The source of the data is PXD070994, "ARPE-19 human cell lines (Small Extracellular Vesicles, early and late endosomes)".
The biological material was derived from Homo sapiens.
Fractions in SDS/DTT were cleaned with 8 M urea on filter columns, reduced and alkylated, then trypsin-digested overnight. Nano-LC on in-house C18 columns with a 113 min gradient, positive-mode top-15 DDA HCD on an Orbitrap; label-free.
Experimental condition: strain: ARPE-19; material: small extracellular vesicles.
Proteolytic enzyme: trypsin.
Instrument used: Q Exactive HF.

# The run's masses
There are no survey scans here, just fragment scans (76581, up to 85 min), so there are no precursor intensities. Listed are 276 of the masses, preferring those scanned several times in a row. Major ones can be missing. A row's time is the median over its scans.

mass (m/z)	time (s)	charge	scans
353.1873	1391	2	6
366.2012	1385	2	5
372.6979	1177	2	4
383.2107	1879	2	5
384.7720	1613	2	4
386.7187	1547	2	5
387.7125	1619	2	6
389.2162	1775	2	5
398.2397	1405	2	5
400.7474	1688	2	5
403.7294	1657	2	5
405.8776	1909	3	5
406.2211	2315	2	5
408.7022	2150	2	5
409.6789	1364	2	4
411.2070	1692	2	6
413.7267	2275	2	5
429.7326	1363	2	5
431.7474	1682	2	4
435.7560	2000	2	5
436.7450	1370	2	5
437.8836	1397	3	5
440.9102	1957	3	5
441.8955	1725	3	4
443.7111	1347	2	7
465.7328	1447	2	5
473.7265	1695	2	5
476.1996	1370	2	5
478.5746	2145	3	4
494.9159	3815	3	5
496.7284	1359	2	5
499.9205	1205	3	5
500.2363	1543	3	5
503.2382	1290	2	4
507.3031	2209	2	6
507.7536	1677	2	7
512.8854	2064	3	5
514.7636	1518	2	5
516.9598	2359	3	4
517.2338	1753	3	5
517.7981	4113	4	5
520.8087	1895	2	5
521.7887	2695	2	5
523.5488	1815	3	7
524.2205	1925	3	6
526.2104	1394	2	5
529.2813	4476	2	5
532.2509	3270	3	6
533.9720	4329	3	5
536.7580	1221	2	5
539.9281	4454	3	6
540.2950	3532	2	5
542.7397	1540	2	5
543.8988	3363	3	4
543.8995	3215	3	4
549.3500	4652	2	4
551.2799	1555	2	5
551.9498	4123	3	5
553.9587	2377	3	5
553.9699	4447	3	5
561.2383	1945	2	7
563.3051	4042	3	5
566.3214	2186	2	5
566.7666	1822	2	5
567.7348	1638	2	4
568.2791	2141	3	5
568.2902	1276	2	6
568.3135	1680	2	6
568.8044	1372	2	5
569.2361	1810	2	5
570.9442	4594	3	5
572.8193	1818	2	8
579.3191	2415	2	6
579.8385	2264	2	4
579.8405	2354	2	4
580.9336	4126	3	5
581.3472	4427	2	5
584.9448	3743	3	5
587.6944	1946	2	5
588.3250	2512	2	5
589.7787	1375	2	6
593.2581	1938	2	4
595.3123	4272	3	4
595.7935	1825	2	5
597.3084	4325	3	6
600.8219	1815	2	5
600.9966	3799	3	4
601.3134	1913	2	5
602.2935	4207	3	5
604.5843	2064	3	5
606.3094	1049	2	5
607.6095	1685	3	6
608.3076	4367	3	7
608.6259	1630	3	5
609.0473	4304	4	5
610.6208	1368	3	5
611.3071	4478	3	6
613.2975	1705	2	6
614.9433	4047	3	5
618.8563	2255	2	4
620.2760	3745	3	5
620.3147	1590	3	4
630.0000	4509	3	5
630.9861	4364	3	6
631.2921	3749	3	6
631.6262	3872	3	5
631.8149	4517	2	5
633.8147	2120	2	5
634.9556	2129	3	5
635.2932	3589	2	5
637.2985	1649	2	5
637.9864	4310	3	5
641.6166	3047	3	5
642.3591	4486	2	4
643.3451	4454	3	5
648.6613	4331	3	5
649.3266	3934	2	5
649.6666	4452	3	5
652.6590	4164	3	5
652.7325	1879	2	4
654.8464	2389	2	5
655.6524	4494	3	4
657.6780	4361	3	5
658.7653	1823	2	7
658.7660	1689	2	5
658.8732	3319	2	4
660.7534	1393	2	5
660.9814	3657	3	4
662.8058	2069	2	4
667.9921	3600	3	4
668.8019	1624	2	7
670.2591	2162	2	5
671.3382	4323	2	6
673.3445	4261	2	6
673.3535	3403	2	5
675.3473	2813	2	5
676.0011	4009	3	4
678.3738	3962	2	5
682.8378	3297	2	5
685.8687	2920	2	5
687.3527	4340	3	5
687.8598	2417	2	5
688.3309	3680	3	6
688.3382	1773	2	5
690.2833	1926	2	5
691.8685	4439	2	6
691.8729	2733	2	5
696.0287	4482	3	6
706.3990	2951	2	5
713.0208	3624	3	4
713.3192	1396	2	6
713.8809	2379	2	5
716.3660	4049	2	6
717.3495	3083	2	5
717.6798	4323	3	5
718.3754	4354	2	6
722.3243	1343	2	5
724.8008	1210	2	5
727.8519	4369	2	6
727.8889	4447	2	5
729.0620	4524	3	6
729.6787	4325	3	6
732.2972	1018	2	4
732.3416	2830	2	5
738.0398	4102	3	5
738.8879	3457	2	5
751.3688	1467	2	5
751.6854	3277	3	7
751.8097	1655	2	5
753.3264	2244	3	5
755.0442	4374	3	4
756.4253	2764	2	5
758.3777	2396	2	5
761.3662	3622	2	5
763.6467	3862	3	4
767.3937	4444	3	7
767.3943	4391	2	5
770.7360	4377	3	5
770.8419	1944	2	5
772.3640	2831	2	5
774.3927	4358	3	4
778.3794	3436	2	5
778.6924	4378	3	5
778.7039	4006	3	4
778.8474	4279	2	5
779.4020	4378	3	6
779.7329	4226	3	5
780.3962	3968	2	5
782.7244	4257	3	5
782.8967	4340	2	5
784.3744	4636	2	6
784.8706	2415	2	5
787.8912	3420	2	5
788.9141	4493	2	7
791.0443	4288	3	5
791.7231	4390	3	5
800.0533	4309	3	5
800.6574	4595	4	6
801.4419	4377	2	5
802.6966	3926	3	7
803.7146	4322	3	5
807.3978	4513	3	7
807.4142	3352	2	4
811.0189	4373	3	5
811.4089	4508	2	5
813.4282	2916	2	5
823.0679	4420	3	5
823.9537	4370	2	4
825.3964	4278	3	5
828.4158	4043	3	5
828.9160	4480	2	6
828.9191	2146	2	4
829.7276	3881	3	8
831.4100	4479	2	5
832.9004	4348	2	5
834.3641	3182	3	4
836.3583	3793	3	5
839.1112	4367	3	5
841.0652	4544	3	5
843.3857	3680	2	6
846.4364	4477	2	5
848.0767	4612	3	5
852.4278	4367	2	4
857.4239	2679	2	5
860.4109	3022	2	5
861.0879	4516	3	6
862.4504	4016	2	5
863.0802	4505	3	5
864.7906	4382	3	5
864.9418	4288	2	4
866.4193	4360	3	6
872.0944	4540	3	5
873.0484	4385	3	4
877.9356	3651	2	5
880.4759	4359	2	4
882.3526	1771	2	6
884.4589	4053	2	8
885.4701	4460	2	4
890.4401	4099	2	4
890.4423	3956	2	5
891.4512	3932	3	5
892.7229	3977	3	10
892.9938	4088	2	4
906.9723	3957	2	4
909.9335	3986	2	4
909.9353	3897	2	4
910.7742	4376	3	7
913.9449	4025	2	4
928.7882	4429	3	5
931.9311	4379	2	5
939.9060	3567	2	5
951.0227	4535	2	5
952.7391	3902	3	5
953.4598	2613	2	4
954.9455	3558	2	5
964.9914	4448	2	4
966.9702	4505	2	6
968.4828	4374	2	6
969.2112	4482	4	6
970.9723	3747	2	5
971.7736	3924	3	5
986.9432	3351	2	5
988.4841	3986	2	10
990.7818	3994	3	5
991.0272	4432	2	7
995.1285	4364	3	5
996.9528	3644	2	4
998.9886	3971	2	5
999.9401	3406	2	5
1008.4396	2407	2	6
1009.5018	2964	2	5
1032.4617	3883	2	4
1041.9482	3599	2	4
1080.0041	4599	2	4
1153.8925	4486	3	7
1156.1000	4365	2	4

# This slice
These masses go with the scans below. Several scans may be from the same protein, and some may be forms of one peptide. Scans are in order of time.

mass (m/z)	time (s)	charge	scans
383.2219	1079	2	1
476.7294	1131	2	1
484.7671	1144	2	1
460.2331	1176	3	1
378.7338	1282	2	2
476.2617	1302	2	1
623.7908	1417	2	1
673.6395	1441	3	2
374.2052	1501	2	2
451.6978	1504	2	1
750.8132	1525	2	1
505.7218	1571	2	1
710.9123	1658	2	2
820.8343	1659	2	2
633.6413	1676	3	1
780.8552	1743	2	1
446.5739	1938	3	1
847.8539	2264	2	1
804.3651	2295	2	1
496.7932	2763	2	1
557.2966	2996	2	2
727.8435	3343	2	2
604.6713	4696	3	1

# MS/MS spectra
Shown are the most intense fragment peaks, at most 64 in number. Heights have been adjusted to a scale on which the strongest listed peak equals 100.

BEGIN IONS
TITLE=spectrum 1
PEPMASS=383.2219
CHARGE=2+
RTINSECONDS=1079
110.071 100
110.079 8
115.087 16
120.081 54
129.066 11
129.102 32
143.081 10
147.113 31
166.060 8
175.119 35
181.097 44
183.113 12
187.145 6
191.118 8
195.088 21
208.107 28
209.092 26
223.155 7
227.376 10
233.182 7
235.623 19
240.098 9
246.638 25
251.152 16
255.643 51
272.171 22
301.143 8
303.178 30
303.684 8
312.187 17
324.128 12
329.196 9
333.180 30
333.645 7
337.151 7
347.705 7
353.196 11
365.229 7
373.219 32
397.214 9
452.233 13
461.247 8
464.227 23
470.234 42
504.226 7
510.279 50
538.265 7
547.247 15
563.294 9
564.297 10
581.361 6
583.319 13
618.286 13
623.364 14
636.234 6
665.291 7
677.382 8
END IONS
Peptide call: AAIHTPR
Probability correct: 0.99
Peak annotations:
| m/z | ion |
|---|---|
| 175.119 | y1 +R |
| 272.171 | y2 +P |
| 373.219 | y3 +T |
| 510.279 | y4 +H |
| 255.643 | y4^2 |
| 623.364 | y5 +I |
| 312.187 | y5^2 |
| 347.705 | y6^2 +A |
| 143.081 | b2 +AA |
| 246.638 | y4-H2O^2 |
| 303.178 | y5-H2O^2 |
| 677.382 | y6-NH3 |
| 115.087 | a2 |
| 110.071 | imm(H) |

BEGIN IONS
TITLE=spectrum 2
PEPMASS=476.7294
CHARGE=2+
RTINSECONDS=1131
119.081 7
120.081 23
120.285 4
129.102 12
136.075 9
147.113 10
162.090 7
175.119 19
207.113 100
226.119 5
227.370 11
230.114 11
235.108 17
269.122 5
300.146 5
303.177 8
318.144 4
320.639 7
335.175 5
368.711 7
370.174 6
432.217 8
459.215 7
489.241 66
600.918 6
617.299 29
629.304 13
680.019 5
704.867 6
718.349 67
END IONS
Peptide call: SFTQGEGAR
Probability correct: 0.99
Peak annotations:
| m/z | ion |
|---|---|
| 175.119 | y1 +R |
| 303.177 | y3 +GA |
| 432.217 | y4 +E |
| 489.241 | y5 +G |
| 617.299 | y6 +Q |
| 718.349 | y7 +T |
| 235.108 | b2 +SF |
| 300.146 | y6-H2O^2 |
| 318.144 | b3-H2O |
| 207.113 | a2 |
| 230.114 | internal TQ |
| 120.081 | imm(F) |

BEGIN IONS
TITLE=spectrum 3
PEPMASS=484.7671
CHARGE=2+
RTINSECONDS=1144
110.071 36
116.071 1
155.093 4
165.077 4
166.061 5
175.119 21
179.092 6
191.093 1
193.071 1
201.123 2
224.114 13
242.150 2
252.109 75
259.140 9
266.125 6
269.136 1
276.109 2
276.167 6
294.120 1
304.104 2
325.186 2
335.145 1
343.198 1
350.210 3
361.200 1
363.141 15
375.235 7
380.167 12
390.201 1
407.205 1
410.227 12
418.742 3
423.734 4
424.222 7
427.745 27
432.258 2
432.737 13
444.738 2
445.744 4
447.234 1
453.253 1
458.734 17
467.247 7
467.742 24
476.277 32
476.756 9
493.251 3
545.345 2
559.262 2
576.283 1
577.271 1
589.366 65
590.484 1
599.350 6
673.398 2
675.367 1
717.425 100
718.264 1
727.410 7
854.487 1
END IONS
Peptide call: HNQTLSLR
Probability correct: 0.60
Could also be: NHQTLSLR (0.10); none of these (0.30)
Peak annotations (best match):
| m/z | ion |
|---|---|
| 175.119 | y1 +R |
| 375.235 | y3 +SL |
| 589.366 | y5 +TL |
| 717.425 | y6 +Q |
| 252.109 | b2 +HN |
| 380.167 | b3 +Q |
| 350.210 | y6-H2O^2 |
| 363.141 | b3-NH3 |
| 576.283 | b5-H2O |
| 577.271 | b5-NH3 |
| 224.114 | a2 |
| 201.123 | internal LS |
| 325.186 | internal QTL-H2O |
| 343.198 | internal QTL |
| 110.071 | imm(H) |

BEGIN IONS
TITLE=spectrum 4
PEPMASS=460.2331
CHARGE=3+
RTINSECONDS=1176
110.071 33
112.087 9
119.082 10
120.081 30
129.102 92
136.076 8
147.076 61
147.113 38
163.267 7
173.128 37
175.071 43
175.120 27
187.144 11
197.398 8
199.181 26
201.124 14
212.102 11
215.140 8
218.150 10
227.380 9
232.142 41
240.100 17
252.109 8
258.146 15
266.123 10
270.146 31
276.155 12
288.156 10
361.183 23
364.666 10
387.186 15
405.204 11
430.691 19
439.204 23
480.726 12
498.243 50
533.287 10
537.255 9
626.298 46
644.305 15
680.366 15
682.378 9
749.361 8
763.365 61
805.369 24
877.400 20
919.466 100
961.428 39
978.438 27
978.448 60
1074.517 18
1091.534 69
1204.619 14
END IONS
Peptide call: SSLLTNHQHEGR
Probability correct: 0.99
Peak annotations:
| m/z | ion |
|---|---|
| 175.120 | y1 +R |
| 232.142 | y2 +G |
| 361.183 | y3 +E |
| 498.243 | y4 +H |
| 626.298 | y5 +Q |
| 763.365 | y6 +H |
| 877.400 | y7 +N |
| 439.204 | y7^2 |
| 978.448 | y8 +T |
| 1091.534 | y9 +L |
| 1204.619 | y10 +L |
| 175.071 | b2 +SS |
| 288.156 | b3 +L |
| 430.691 | y7-NH3^2 |
| 961.428 | y8-NH3 |
| 480.726 | y8-H2O^2 |
| 1074.517 | y9-NH3 |
| 270.146 | b3-H2O |
| 147.076 | a2 |
| 173.128 | internal SL-CO |
| 187.144 | internal LT-CO |
| 201.124 | internal SL |
| 215.140 | internal LT |
| 252.109 | internal NH |
| 266.123 | internal HQ |
| 110.071 | imm(H) |
| 112.087 | imm(R-NH3) |

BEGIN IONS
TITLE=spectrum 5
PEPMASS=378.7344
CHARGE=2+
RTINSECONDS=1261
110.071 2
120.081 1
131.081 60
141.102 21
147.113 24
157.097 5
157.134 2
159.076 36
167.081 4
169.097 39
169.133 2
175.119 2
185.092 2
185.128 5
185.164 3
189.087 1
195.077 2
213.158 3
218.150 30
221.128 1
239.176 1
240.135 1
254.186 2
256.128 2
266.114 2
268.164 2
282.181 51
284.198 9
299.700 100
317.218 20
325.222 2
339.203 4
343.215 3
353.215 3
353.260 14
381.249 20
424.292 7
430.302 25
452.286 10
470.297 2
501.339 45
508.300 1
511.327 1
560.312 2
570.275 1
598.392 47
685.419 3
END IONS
Peptide call: ASPALVAK
Probability correct: 0.99
Peak annotations:
| m/z | ion |
|---|---|
| 147.113 | y1 +K |
| 218.150 | y2 +A |
| 317.218 | y3 +V |
| 430.302 | y4 +L |
| 501.339 | y5 +A |
| 598.392 | y6 +P |
| 299.700 | y6^2 |
| 685.419 | y7 +S |
| 343.215 | y7^2 |
| 159.076 | b2 +AS |
| 256.128 | b3 +P |
| 131.081 | a2 |
| 141.102 | internal PA-CO |
| 157.097 | internal SP-CO |
| 157.134 | internal AL-CO |
| 167.081 | internal SP-H2O |
| 169.097 | internal PA |
| 185.092 | internal SP |
| 185.128 | internal AL |
| 185.164 | internal LV-CO |
| 213.158 | internal LV |
| 282.181 | internal PAL |
| 284.198 | internal ALV |
| 381.249 | internal PALV |
| 452.286 | internal PALVA |

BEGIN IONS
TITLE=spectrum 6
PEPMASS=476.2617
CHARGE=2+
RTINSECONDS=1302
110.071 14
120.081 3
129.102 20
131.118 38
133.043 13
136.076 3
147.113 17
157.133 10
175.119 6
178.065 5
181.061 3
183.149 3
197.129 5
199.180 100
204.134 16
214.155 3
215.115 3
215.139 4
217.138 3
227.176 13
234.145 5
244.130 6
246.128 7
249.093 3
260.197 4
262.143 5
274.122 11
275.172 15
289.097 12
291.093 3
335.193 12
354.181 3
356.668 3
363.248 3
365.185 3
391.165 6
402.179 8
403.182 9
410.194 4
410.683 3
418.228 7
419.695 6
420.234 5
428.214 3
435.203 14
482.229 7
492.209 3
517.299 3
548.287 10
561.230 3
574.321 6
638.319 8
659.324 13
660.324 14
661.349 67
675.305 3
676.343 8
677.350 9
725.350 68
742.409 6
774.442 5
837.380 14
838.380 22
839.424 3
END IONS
Peptide call: LISGVM[Oxidation]TSK
Probability correct: 0.99
Peak annotations:
| m/z | ion |
|---|---|
| 147.113 | y1 +K |
| 234.145 | y2 +S |
| 335.193 | y3 +T |
| 482.229 | y4 +M[Oxidation] |
| 638.319 | y6 +GV |
| 725.350 | y7 +S |
| 227.176 | b2 +LI |
| 129.102 | y1-H2O |
| 418.228 | y4-CH4SO |
| 517.299 | y5-CH4SO |
| 574.321 | y6-CH4SO |
| 661.349 | y7-CH4SO |
| 199.180 | a2 |
| 244.130 | internal SGV |
| 391.165 | internal SGVM[Oxidation] |
Likely interfering peptide: LC[Carbamidomethyl]QLC[Carbamidomethyl]AGK (2+), giving y2 204.134, b2 274.122, y3 275.172, b3 402.179, y4 435.203, y5 548.287, y6 676.343

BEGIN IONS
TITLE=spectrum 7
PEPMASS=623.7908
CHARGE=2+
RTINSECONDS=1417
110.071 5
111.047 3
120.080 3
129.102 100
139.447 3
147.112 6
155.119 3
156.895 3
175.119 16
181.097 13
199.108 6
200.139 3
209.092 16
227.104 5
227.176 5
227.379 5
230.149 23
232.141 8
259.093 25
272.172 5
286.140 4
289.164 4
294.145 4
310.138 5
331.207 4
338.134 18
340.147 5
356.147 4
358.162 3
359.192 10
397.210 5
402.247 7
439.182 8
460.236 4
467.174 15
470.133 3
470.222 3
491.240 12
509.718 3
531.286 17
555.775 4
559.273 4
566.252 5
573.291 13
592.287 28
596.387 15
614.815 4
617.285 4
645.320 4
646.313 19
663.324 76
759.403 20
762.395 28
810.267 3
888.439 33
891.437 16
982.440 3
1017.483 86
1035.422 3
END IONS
Peptide call: EPEEVATC[Carbamidomethyl]VGR
Probability correct: 0.99
Peak annotations:
| m/z | ion |
|---|---|
| 175.119 | y1 +R |
| 232.141 | y2 +G |
| 331.207 | y3 +V |
| 491.240 | y4 +C[Carbamidomethyl] |
| 592.287 | y5 +T |
| 663.324 | y6 +A |
| 762.395 | y7 +V |
| 891.437 | y8 +E |
| 559.273 | y10^2 +PE |
| 227.104 | b2 +EP |
| 356.147 | b3 +E |
| 645.320 | y6-H2O |
| 209.092 | b2-H2O |
| 338.134 | b3-H2O |
| 467.174 | b4-H2O |
| 566.252 | b5-H2O |
| 199.108 | a2 |
| 358.162 | internal EEV |

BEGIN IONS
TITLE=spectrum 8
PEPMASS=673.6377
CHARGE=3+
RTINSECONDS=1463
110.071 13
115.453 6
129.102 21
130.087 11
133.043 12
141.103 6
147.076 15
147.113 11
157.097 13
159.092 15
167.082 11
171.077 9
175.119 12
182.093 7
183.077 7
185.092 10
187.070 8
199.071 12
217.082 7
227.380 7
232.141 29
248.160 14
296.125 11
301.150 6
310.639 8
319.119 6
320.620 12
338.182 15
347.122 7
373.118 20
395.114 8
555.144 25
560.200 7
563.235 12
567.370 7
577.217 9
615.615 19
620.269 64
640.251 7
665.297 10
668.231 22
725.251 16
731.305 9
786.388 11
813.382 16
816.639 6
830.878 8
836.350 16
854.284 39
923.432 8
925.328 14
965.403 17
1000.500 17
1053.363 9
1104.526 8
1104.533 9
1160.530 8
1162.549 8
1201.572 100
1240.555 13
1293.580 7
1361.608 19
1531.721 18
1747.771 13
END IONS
Peptide call: SSPSEGLC[Carbamidomethyl]PPGHHISEDGR
Probability correct: 0.99
Peak annotations:
| m/z | ion |
|---|---|
| 175.119 | y1 +R |
| 232.141 | y2 +G |
| 563.235 | y5 +SED |
| 813.382 | y7 +HI |
| 1104.526 | y10 +PGH |
| 1201.572 | y11 +P |
| 1361.608 | y12 +C[Carbamidomethyl] |
| 1531.721 | y14 +GL |
| 830.878 | y15^2 +E |
| 1747.771 | y16 +S |
| 615.615 | y17^3 +P |
| 147.076 | a2 |
| 338.182 | internal HIS |
| 110.071 | imm(H) |
| 133.043 | imm(C(cam)) |

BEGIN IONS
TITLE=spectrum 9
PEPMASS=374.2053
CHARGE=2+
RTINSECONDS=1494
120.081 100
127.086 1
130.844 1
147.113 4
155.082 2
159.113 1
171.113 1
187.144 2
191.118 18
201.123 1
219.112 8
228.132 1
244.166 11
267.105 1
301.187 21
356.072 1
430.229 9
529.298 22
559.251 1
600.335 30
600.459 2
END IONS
Peptide call: FASPTPK
Probability correct: 0.95
Peak annotations:
| m/z | ion |
|---|---|
| 147.113 | y1 +K |
| 244.166 | y2 +P |
| 529.298 | y5 +SPT |
| 600.335 | y6 +A |
| 219.112 | b2 +FA |
| 191.118 | a2 |
| 120.081 | imm(F) |

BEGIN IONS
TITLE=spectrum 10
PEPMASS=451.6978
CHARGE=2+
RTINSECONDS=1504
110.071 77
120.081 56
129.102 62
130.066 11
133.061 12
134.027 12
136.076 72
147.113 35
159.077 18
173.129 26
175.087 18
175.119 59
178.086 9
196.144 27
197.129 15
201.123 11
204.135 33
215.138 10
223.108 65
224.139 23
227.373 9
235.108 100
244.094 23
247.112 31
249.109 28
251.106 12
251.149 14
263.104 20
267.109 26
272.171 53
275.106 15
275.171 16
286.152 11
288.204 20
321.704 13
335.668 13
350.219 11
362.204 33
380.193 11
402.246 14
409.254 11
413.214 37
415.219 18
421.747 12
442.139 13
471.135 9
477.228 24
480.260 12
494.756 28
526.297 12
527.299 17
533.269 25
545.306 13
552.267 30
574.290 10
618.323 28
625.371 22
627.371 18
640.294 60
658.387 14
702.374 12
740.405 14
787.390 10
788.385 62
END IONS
Peptide call: DFYDSAGK
Probability correct: 0.99
Peak annotations:
| m/z | ion |
|---|---|
| 147.113 | y1 +K |
| 204.135 | y2 +G |
| 275.171 | y3 +A |
| 362.204 | y4 +S |
| 477.228 | y5 +D |
| 640.294 | y6 +Y |
| 263.104 | b2 +DF |
| 129.102 | y1-H2O |
| 235.108 | a2 |
| 120.081 | imm(F) |
| 136.076 | imm(Y) |

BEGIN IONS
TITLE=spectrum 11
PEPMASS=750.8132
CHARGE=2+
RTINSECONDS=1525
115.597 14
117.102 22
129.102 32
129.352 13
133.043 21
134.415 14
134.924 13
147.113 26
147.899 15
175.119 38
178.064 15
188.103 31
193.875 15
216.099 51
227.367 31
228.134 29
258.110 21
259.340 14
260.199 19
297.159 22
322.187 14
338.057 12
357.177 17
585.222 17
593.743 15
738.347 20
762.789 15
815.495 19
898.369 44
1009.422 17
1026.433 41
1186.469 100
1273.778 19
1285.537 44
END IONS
Peptide call: NTVC[Carbamidomethyl]QC[Carbamidomethyl]EEGTFR
Probability correct: 0.99
Peak annotations:
| m/z | ion |
|---|---|
| 175.119 | y1 +R |
| 322.187 | y2 +F |
| 738.347 | y6 |
| 898.369 | y7 +C[Carbamidomethyl] |
| 1026.433 | y8 +Q |
| 1186.469 | y9 +C[Carbamidomethyl] |
| 593.743 | y9^2 |
| 1285.537 | y10 +V |
| 216.099 | b2 +NT |
| 1009.422 | y8-NH3 |
| 585.222 | y9-NH3^2 |
| 297.159 | b3-H2O |
| 188.103 | a2 |
| 133.043 | imm(C(cam)) |

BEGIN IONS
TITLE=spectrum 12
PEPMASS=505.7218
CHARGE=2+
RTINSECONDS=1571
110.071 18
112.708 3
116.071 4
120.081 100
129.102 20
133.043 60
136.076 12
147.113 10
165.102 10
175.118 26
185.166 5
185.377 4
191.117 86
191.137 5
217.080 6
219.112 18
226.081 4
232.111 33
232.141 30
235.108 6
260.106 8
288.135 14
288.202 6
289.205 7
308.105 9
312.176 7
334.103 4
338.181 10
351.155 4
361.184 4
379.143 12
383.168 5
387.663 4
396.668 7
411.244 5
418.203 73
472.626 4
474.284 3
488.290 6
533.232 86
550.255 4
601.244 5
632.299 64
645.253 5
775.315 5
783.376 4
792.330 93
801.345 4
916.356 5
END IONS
Peptide call: AFC[Carbamidomethyl]VDGEGR
Probability correct: 0.99
Peak annotations:
| m/z | ion |
|---|---|
| 175.118 | y1 +R |
| 232.141 | y2 +G |
| 361.184 | y3 +E |
| 418.203 | y4 +G |
| 533.232 | y5 +D |
| 632.299 | y6 +V |
| 792.330 | y7 +C[Carbamidomethyl] |
| 396.668 | y7^2 |
| 219.112 | b2 +AF |
| 379.143 | b3 +C[Carbamidomethyl] |
| 387.663 | y7-H2O^2 |
| 191.117 | a2 |
| 232.111 | internal C[Carbamidomethyl]V-CO |
| 260.106 | internal C[Carbamidomethyl]V |
| 308.105 | internal FC[Carbamidomethyl] |
| 120.081 | imm(F) |
| 133.043 | imm(C(cam)) |

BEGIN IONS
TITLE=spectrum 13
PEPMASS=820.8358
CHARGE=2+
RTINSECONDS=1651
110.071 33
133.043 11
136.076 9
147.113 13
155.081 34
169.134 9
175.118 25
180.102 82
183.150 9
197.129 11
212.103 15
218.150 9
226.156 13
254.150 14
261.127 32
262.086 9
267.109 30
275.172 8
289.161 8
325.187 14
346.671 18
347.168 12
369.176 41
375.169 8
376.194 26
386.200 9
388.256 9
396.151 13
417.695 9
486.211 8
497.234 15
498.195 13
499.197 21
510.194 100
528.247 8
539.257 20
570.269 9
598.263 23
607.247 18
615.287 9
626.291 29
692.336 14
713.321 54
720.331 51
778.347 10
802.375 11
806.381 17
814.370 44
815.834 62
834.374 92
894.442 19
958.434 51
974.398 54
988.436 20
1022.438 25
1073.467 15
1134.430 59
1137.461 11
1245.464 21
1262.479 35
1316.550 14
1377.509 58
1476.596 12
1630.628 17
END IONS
Peptide call: LM[Oxidation]NEDPM[Dioxidation]YSMYAK
Probability correct: 0.20
Could also be: LM[Oxidation]NEDPMYSM[Dioxidation]YAK (0.20); none of these (0.60)
Peak annotations (best match):
| m/z | ion |
|---|---|
| 147.113 | y1 +K |
| 218.150 | y2 +A |
| 1022.438 | y8 |
| 1137.461 | y9 +D |
| 261.127 | b2 +LM[Oxidation] |
| 375.169 | b3 +N |
| 197.129 | b2-CH4SO |
| 136.076 | imm(Y) |

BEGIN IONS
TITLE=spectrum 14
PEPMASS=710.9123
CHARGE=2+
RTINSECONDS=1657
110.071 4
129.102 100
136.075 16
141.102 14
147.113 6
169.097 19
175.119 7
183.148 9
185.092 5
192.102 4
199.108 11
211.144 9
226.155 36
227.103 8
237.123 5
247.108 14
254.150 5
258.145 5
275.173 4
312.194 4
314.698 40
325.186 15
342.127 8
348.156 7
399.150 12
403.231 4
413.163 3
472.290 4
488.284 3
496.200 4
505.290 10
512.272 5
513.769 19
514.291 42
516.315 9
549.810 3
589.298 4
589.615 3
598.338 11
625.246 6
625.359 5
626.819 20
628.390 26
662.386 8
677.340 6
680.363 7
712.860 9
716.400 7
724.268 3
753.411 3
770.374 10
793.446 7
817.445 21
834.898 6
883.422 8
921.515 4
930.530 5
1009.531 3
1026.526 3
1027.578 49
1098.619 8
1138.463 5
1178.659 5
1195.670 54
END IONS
Peptide call: PKPAPLTAEIQQK
Probability correct: 0.99
Peak annotations:
| m/z | ion |
|---|---|
| 147.113 | y1 +K |
| 275.173 | y2 +Q |
| 403.231 | y3 +Q |
| 516.315 | y4 +I |
| 716.400 | y6 +AE |
| 817.445 | y7 +T |
| 930.530 | y8 +L |
| 1027.578 | y9 +P |
| 514.291 | y9^2 |
| 1098.619 | y10 +A |
| 549.810 | y10^2 |
| 1195.670 | y11 +P |
| 598.338 | y11^2 |
| 662.386 | y12^2 +K |
| 226.155 | b2 +PK |
| 129.102 | y1-H2O |
| 258.145 | y2-NH3 |
| 505.290 | y9-H2O^2 |
| 1178.659 | y11-NH3 |
| 312.194 | internal PLT |
| 512.272 | internal PLTAE |
| 625.359 | internal PLTAEI |

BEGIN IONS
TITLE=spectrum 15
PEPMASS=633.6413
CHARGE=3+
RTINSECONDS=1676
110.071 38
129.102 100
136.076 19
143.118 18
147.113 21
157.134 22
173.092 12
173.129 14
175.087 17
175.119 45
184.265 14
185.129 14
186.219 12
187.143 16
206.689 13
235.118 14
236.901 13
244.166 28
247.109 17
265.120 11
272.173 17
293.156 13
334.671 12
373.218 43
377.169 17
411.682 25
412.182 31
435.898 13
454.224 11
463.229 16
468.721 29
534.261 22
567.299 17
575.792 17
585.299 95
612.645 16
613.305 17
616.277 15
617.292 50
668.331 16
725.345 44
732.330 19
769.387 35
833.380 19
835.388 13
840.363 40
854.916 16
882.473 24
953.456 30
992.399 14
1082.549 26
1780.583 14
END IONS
Peptide call: KM[Oxidation]ENPHSLLTM[Oxidation]PDTPR
Probability correct: 0.99
Peak annotations:
| m/z | ion |
|---|---|
| 175.119 | y1 +R |
| 272.173 | y2 +P |
| 373.218 | y3 +T |
| 585.299 | y5 +PD |
| 293.156 | y5^2 |
| 732.330 | y6 +M[Oxidation] |
| 833.380 | y7 +T |
| 616.277 | b5 |
| 377.169 | b6^2 +H |
| 840.363 | b7 +S |
| 953.456 | b8 +L |
| 567.299 | y5-H2O |
| 769.387 | y7-CH4SO |
| 882.473 | y8-CH4SO |
| 411.682 | b7-H2O^2 |
| 412.182 | b7-NH3^2 |
| 468.721 | b8-NH3^2 |
| 575.792 | b10-NH3^2 |
| 235.118 | internal PH |
| 110.071 | imm(H) |

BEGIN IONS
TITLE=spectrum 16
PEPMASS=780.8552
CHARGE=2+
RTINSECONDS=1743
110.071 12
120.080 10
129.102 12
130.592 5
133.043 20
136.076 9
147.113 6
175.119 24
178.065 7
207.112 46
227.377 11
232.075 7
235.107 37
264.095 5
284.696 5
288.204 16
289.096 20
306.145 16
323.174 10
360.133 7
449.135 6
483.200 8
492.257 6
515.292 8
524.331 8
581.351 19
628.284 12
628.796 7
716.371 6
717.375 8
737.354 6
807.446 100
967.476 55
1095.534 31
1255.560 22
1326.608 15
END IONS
Peptide call: SFAC[Carbamidomethyl]QC[Carbamidomethyl]PEGHVLR
Probability correct: 0.99
Peak annotations:
| m/z | ion |
|---|---|
| 175.119 | y1 +R |
| 288.204 | y2 +L |
| 524.331 | y4 +HV |
| 581.351 | y5 +G |
| 807.446 | y7 +PE |
| 967.476 | y8 +C[Carbamidomethyl] |
| 1095.534 | y9 +Q |
| 1255.560 | y10 +C[Carbamidomethyl] |
| 628.284 | y10^2 |
| 1326.608 | y11 +A |
| 235.107 | b2 +SF |
| 306.145 | b3 +A |
| 207.112 | a2 |
| 232.075 | internal AC[Carbamidomethyl] |
| 289.096 | internal C[Carbamidomethyl]Q |
| 360.133 | internal AC[Carbamidomethyl]Q |
| 110.071 | imm(H) |
| 120.080 | imm(F) |
| 133.043 | imm(C(cam)) |

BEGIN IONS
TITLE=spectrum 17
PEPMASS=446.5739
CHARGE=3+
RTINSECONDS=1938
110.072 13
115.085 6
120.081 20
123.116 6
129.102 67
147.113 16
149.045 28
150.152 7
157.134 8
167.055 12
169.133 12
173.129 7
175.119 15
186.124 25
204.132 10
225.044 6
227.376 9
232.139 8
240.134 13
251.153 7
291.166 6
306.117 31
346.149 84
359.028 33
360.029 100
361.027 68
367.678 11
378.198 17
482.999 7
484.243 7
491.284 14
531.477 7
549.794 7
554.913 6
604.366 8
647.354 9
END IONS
Peptide call: [Gln->pyro-Glu]-QKIEDHLLSSGK
Probability correct: 0.99
Peak annotations:
| m/z | ion |
|---|---|
| 147.113 | y1 +K |
| 204.132 | y2 +G |
| 291.166 | y3 +S |
| 378.198 | y4 +S |
| 491.284 | y5 +L |
| 604.366 | y6 +L |
| 549.794 | y10^2 |
| 240.134 | b2 +[Gln->pyro-Glu]-QK |
| 367.678 | b6^2 |
| 129.102 | y1-H2O |
| 186.124 | y2-H2O |
| 484.243 | y9-H2O^2 |
| 110.072 | imm(H) |

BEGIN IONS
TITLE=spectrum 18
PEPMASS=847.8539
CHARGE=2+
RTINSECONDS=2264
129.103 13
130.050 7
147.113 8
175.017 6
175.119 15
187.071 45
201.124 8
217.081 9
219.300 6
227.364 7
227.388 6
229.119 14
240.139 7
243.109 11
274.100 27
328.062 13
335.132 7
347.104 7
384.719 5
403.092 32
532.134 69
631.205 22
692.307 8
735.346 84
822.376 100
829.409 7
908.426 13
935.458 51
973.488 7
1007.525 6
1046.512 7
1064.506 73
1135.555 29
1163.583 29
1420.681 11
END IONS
Peptide call: C[Pyro-carbamidomethyl]DSGEVELSPC[Carbamidomethyl]TTTR
Probability correct: 0.70
Could also be: none of these (0.30)
Peak annotations:
| m/z | ion |
|---|---|
| 175.119 | y1 +R |
| 735.346 | y6 |
| 822.376 | y7 +S |
| 935.458 | y8 +L |
| 1064.506 | y9 +E |
| 1163.583 | y10 +V |
| 403.092 | b4 |
| 532.134 | b5 +E |
| 631.205 | b6 +V |
| 328.062 | b3-H2O |
| 187.071 | internal GE |
| 201.124 | internal LS |
| 229.119 | internal EV |

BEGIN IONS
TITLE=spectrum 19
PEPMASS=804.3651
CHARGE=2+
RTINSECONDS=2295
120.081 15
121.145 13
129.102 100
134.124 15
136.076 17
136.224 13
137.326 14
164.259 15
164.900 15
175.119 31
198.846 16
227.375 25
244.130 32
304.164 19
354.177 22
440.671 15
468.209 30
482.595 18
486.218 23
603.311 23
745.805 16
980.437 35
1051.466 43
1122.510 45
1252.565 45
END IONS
Peptide call: [Acetyl]-ADKEAAFDDAVEER
Probability correct: 0.90
Peak annotations:
| m/z | ion |
|---|---|
| 175.119 | y1 +R |
| 304.164 | y2 +E |
| 603.311 | y5 +AVE |
| 980.437 | y8 +FDD |
| 1051.466 | y9 +A |
| 1122.510 | y10 +A |
| 486.218 | b4 |
| 468.209 | b4-H2O |
| 244.130 | internal DK |
| 120.081 | imm(F) |

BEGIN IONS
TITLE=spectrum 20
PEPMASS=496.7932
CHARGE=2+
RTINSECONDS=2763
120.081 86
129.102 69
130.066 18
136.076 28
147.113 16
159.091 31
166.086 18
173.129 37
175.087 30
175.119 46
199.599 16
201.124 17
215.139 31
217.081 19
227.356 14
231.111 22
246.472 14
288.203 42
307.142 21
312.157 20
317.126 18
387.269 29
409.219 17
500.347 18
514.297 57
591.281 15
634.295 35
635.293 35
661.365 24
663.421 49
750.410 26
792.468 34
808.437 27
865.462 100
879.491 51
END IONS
Peptide call: LSEYIVLR
Probability correct: 0.99
Peak annotations:
| m/z | ion |
|---|---|
| 175.119 | y1 +R |
| 288.203 | y2 +L |
| 387.269 | y3 +V |
| 500.347 | y4 +I |
| 663.421 | y5 +Y |
| 792.468 | y6 +E |
| 879.491 | y7 +S |
| 201.124 | b2 +LS |
| 312.157 | b3-H2O |
| 173.129 | a2 |
| 136.076 | imm(Y) |

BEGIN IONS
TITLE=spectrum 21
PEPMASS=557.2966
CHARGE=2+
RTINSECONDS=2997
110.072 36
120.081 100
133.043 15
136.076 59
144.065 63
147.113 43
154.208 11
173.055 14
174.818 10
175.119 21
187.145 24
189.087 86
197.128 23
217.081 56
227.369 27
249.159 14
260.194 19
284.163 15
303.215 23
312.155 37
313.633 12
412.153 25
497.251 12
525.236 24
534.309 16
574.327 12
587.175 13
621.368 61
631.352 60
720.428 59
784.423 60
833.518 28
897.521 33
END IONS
Peptide call: DTLYTM[Oxidation]LIK
Probability correct: 0.99
Peak annotations:
| m/z | ion |
|---|---|
| 147.113 | y1 +K |
| 260.194 | y2 +I |
| 621.368 | y5 +TM[Oxidation]L |
| 784.423 | y6 +Y |
| 897.521 | y7 +L |
| 217.081 | b2 +DT |
| 720.428 | y6-CH4SO |
| 833.518 | y7-CH4SO |
| 312.155 | b3-H2O |
| 189.087 | a2 |
| 412.153 | internal YTM[Oxidation] |
| 525.236 | internal LYTM[Oxidation] |
| 136.076 | imm(Y) |

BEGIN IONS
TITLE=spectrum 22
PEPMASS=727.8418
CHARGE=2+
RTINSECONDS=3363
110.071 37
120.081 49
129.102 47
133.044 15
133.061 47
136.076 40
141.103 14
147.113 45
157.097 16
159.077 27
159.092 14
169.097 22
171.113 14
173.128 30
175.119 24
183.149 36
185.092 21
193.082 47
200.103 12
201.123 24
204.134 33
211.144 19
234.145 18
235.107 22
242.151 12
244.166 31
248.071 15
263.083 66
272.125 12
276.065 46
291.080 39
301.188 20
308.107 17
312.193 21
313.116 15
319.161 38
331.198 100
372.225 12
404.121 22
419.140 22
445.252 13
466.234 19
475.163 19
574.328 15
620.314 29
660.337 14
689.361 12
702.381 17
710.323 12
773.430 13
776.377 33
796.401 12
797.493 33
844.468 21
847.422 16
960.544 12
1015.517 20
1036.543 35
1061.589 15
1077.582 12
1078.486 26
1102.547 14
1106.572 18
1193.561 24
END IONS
Peptide call: unknown

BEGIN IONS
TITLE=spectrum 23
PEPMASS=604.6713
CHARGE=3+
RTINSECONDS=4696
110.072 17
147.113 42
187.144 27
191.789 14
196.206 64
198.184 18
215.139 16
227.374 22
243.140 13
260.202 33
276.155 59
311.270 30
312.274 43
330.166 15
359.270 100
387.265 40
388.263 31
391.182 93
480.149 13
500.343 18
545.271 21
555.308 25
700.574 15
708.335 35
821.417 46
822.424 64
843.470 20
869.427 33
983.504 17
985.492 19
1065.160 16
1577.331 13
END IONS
Peptide call: no reliable match

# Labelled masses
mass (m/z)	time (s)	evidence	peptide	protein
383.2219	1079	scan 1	AAIHTPR	ARRDC1
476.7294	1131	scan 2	SFTQGEGAR	MATN2
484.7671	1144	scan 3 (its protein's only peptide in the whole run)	HNQTLSLR (uncertain)	ST8SIA2, if the peptide is right (rests on one peptide)
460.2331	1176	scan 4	SSLLTNHQHEGR	STAM
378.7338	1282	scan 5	ASPALVAK	STAM
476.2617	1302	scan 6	LISGVM[Oxidation]TSK	SLC44A1
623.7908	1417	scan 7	EPEEVATC[Carbamidomethyl]VGR	MCAM
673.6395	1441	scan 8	SSPSEGLC[Carbamidomethyl]PPGHHISEDGR	TNFRSF10B
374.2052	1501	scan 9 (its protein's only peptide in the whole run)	FASPTPK	MYCBP2 (rests on one peptide)
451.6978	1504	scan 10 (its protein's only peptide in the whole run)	DFYDSAGK	PRCP (rests on one peptide)
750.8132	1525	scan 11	NTVC[Carbamidomethyl]QC[Carbamidomethyl]EEGTFR	TNFRSF10B
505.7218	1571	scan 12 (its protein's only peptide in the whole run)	AFC[Carbamidomethyl]VDGEGR	TG (rests on one peptide)
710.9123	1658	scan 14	PKPAPLTAEIQQK	CTSC
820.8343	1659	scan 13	LM[Oxidation]NEDPM[Dioxidation]YSMYAK (only a guess)	STAM, if the peptide is right
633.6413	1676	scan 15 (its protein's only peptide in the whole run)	KM[Oxidation]ENPHSLLTM[Oxidation]PDTPR	SLAMF7 (rests on one peptide)
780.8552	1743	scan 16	SFAC[Carbamidomethyl]QC[Carbamidomethyl]PEGHVLR	MATN2
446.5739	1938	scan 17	[Gln->pyro-Glu]-QKIEDHLLSSGK	TNFRSF10B
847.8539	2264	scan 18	C[Pyro-carbamidomethyl]DSGEVELSPC[Carbamidomethyl]TTTR (uncertain)	TNFRSF10B, if the peptide is right
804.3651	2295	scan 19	[Acetyl]-ADKEAAFDDAVEER	RBBP4
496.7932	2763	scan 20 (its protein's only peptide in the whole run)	LSEYIVLR	NAV2 (rests on one peptide)
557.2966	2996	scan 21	DTLYTM[Oxidation]LIK	TNFRSF10B
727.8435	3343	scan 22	not assigned	-
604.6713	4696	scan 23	not assigned	-

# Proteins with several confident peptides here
- Scans 2 and 16: 2 peptides of Matrilin-2 (MATN2, O00339). These scans cover residues 505-517 and 745-753 of its 956 residues.
- Scans 4 and 5: 2 peptides of Signal transducing adapter molecule 1 (STAM, Q92783). These scans cover residues 155-162 and 202-213 of its 540 residues. Scan 13 may belong here too.
- Scans 8, 11, 17 and 21: 4 peptides of Tumor necrosis factor receptor superfamily member 10B (TNFRSF10B, O14763). These scans cover residues 74-92, 134-145, 380-388 and 416-427 of its 440 residues. Scan 18 may belong here too.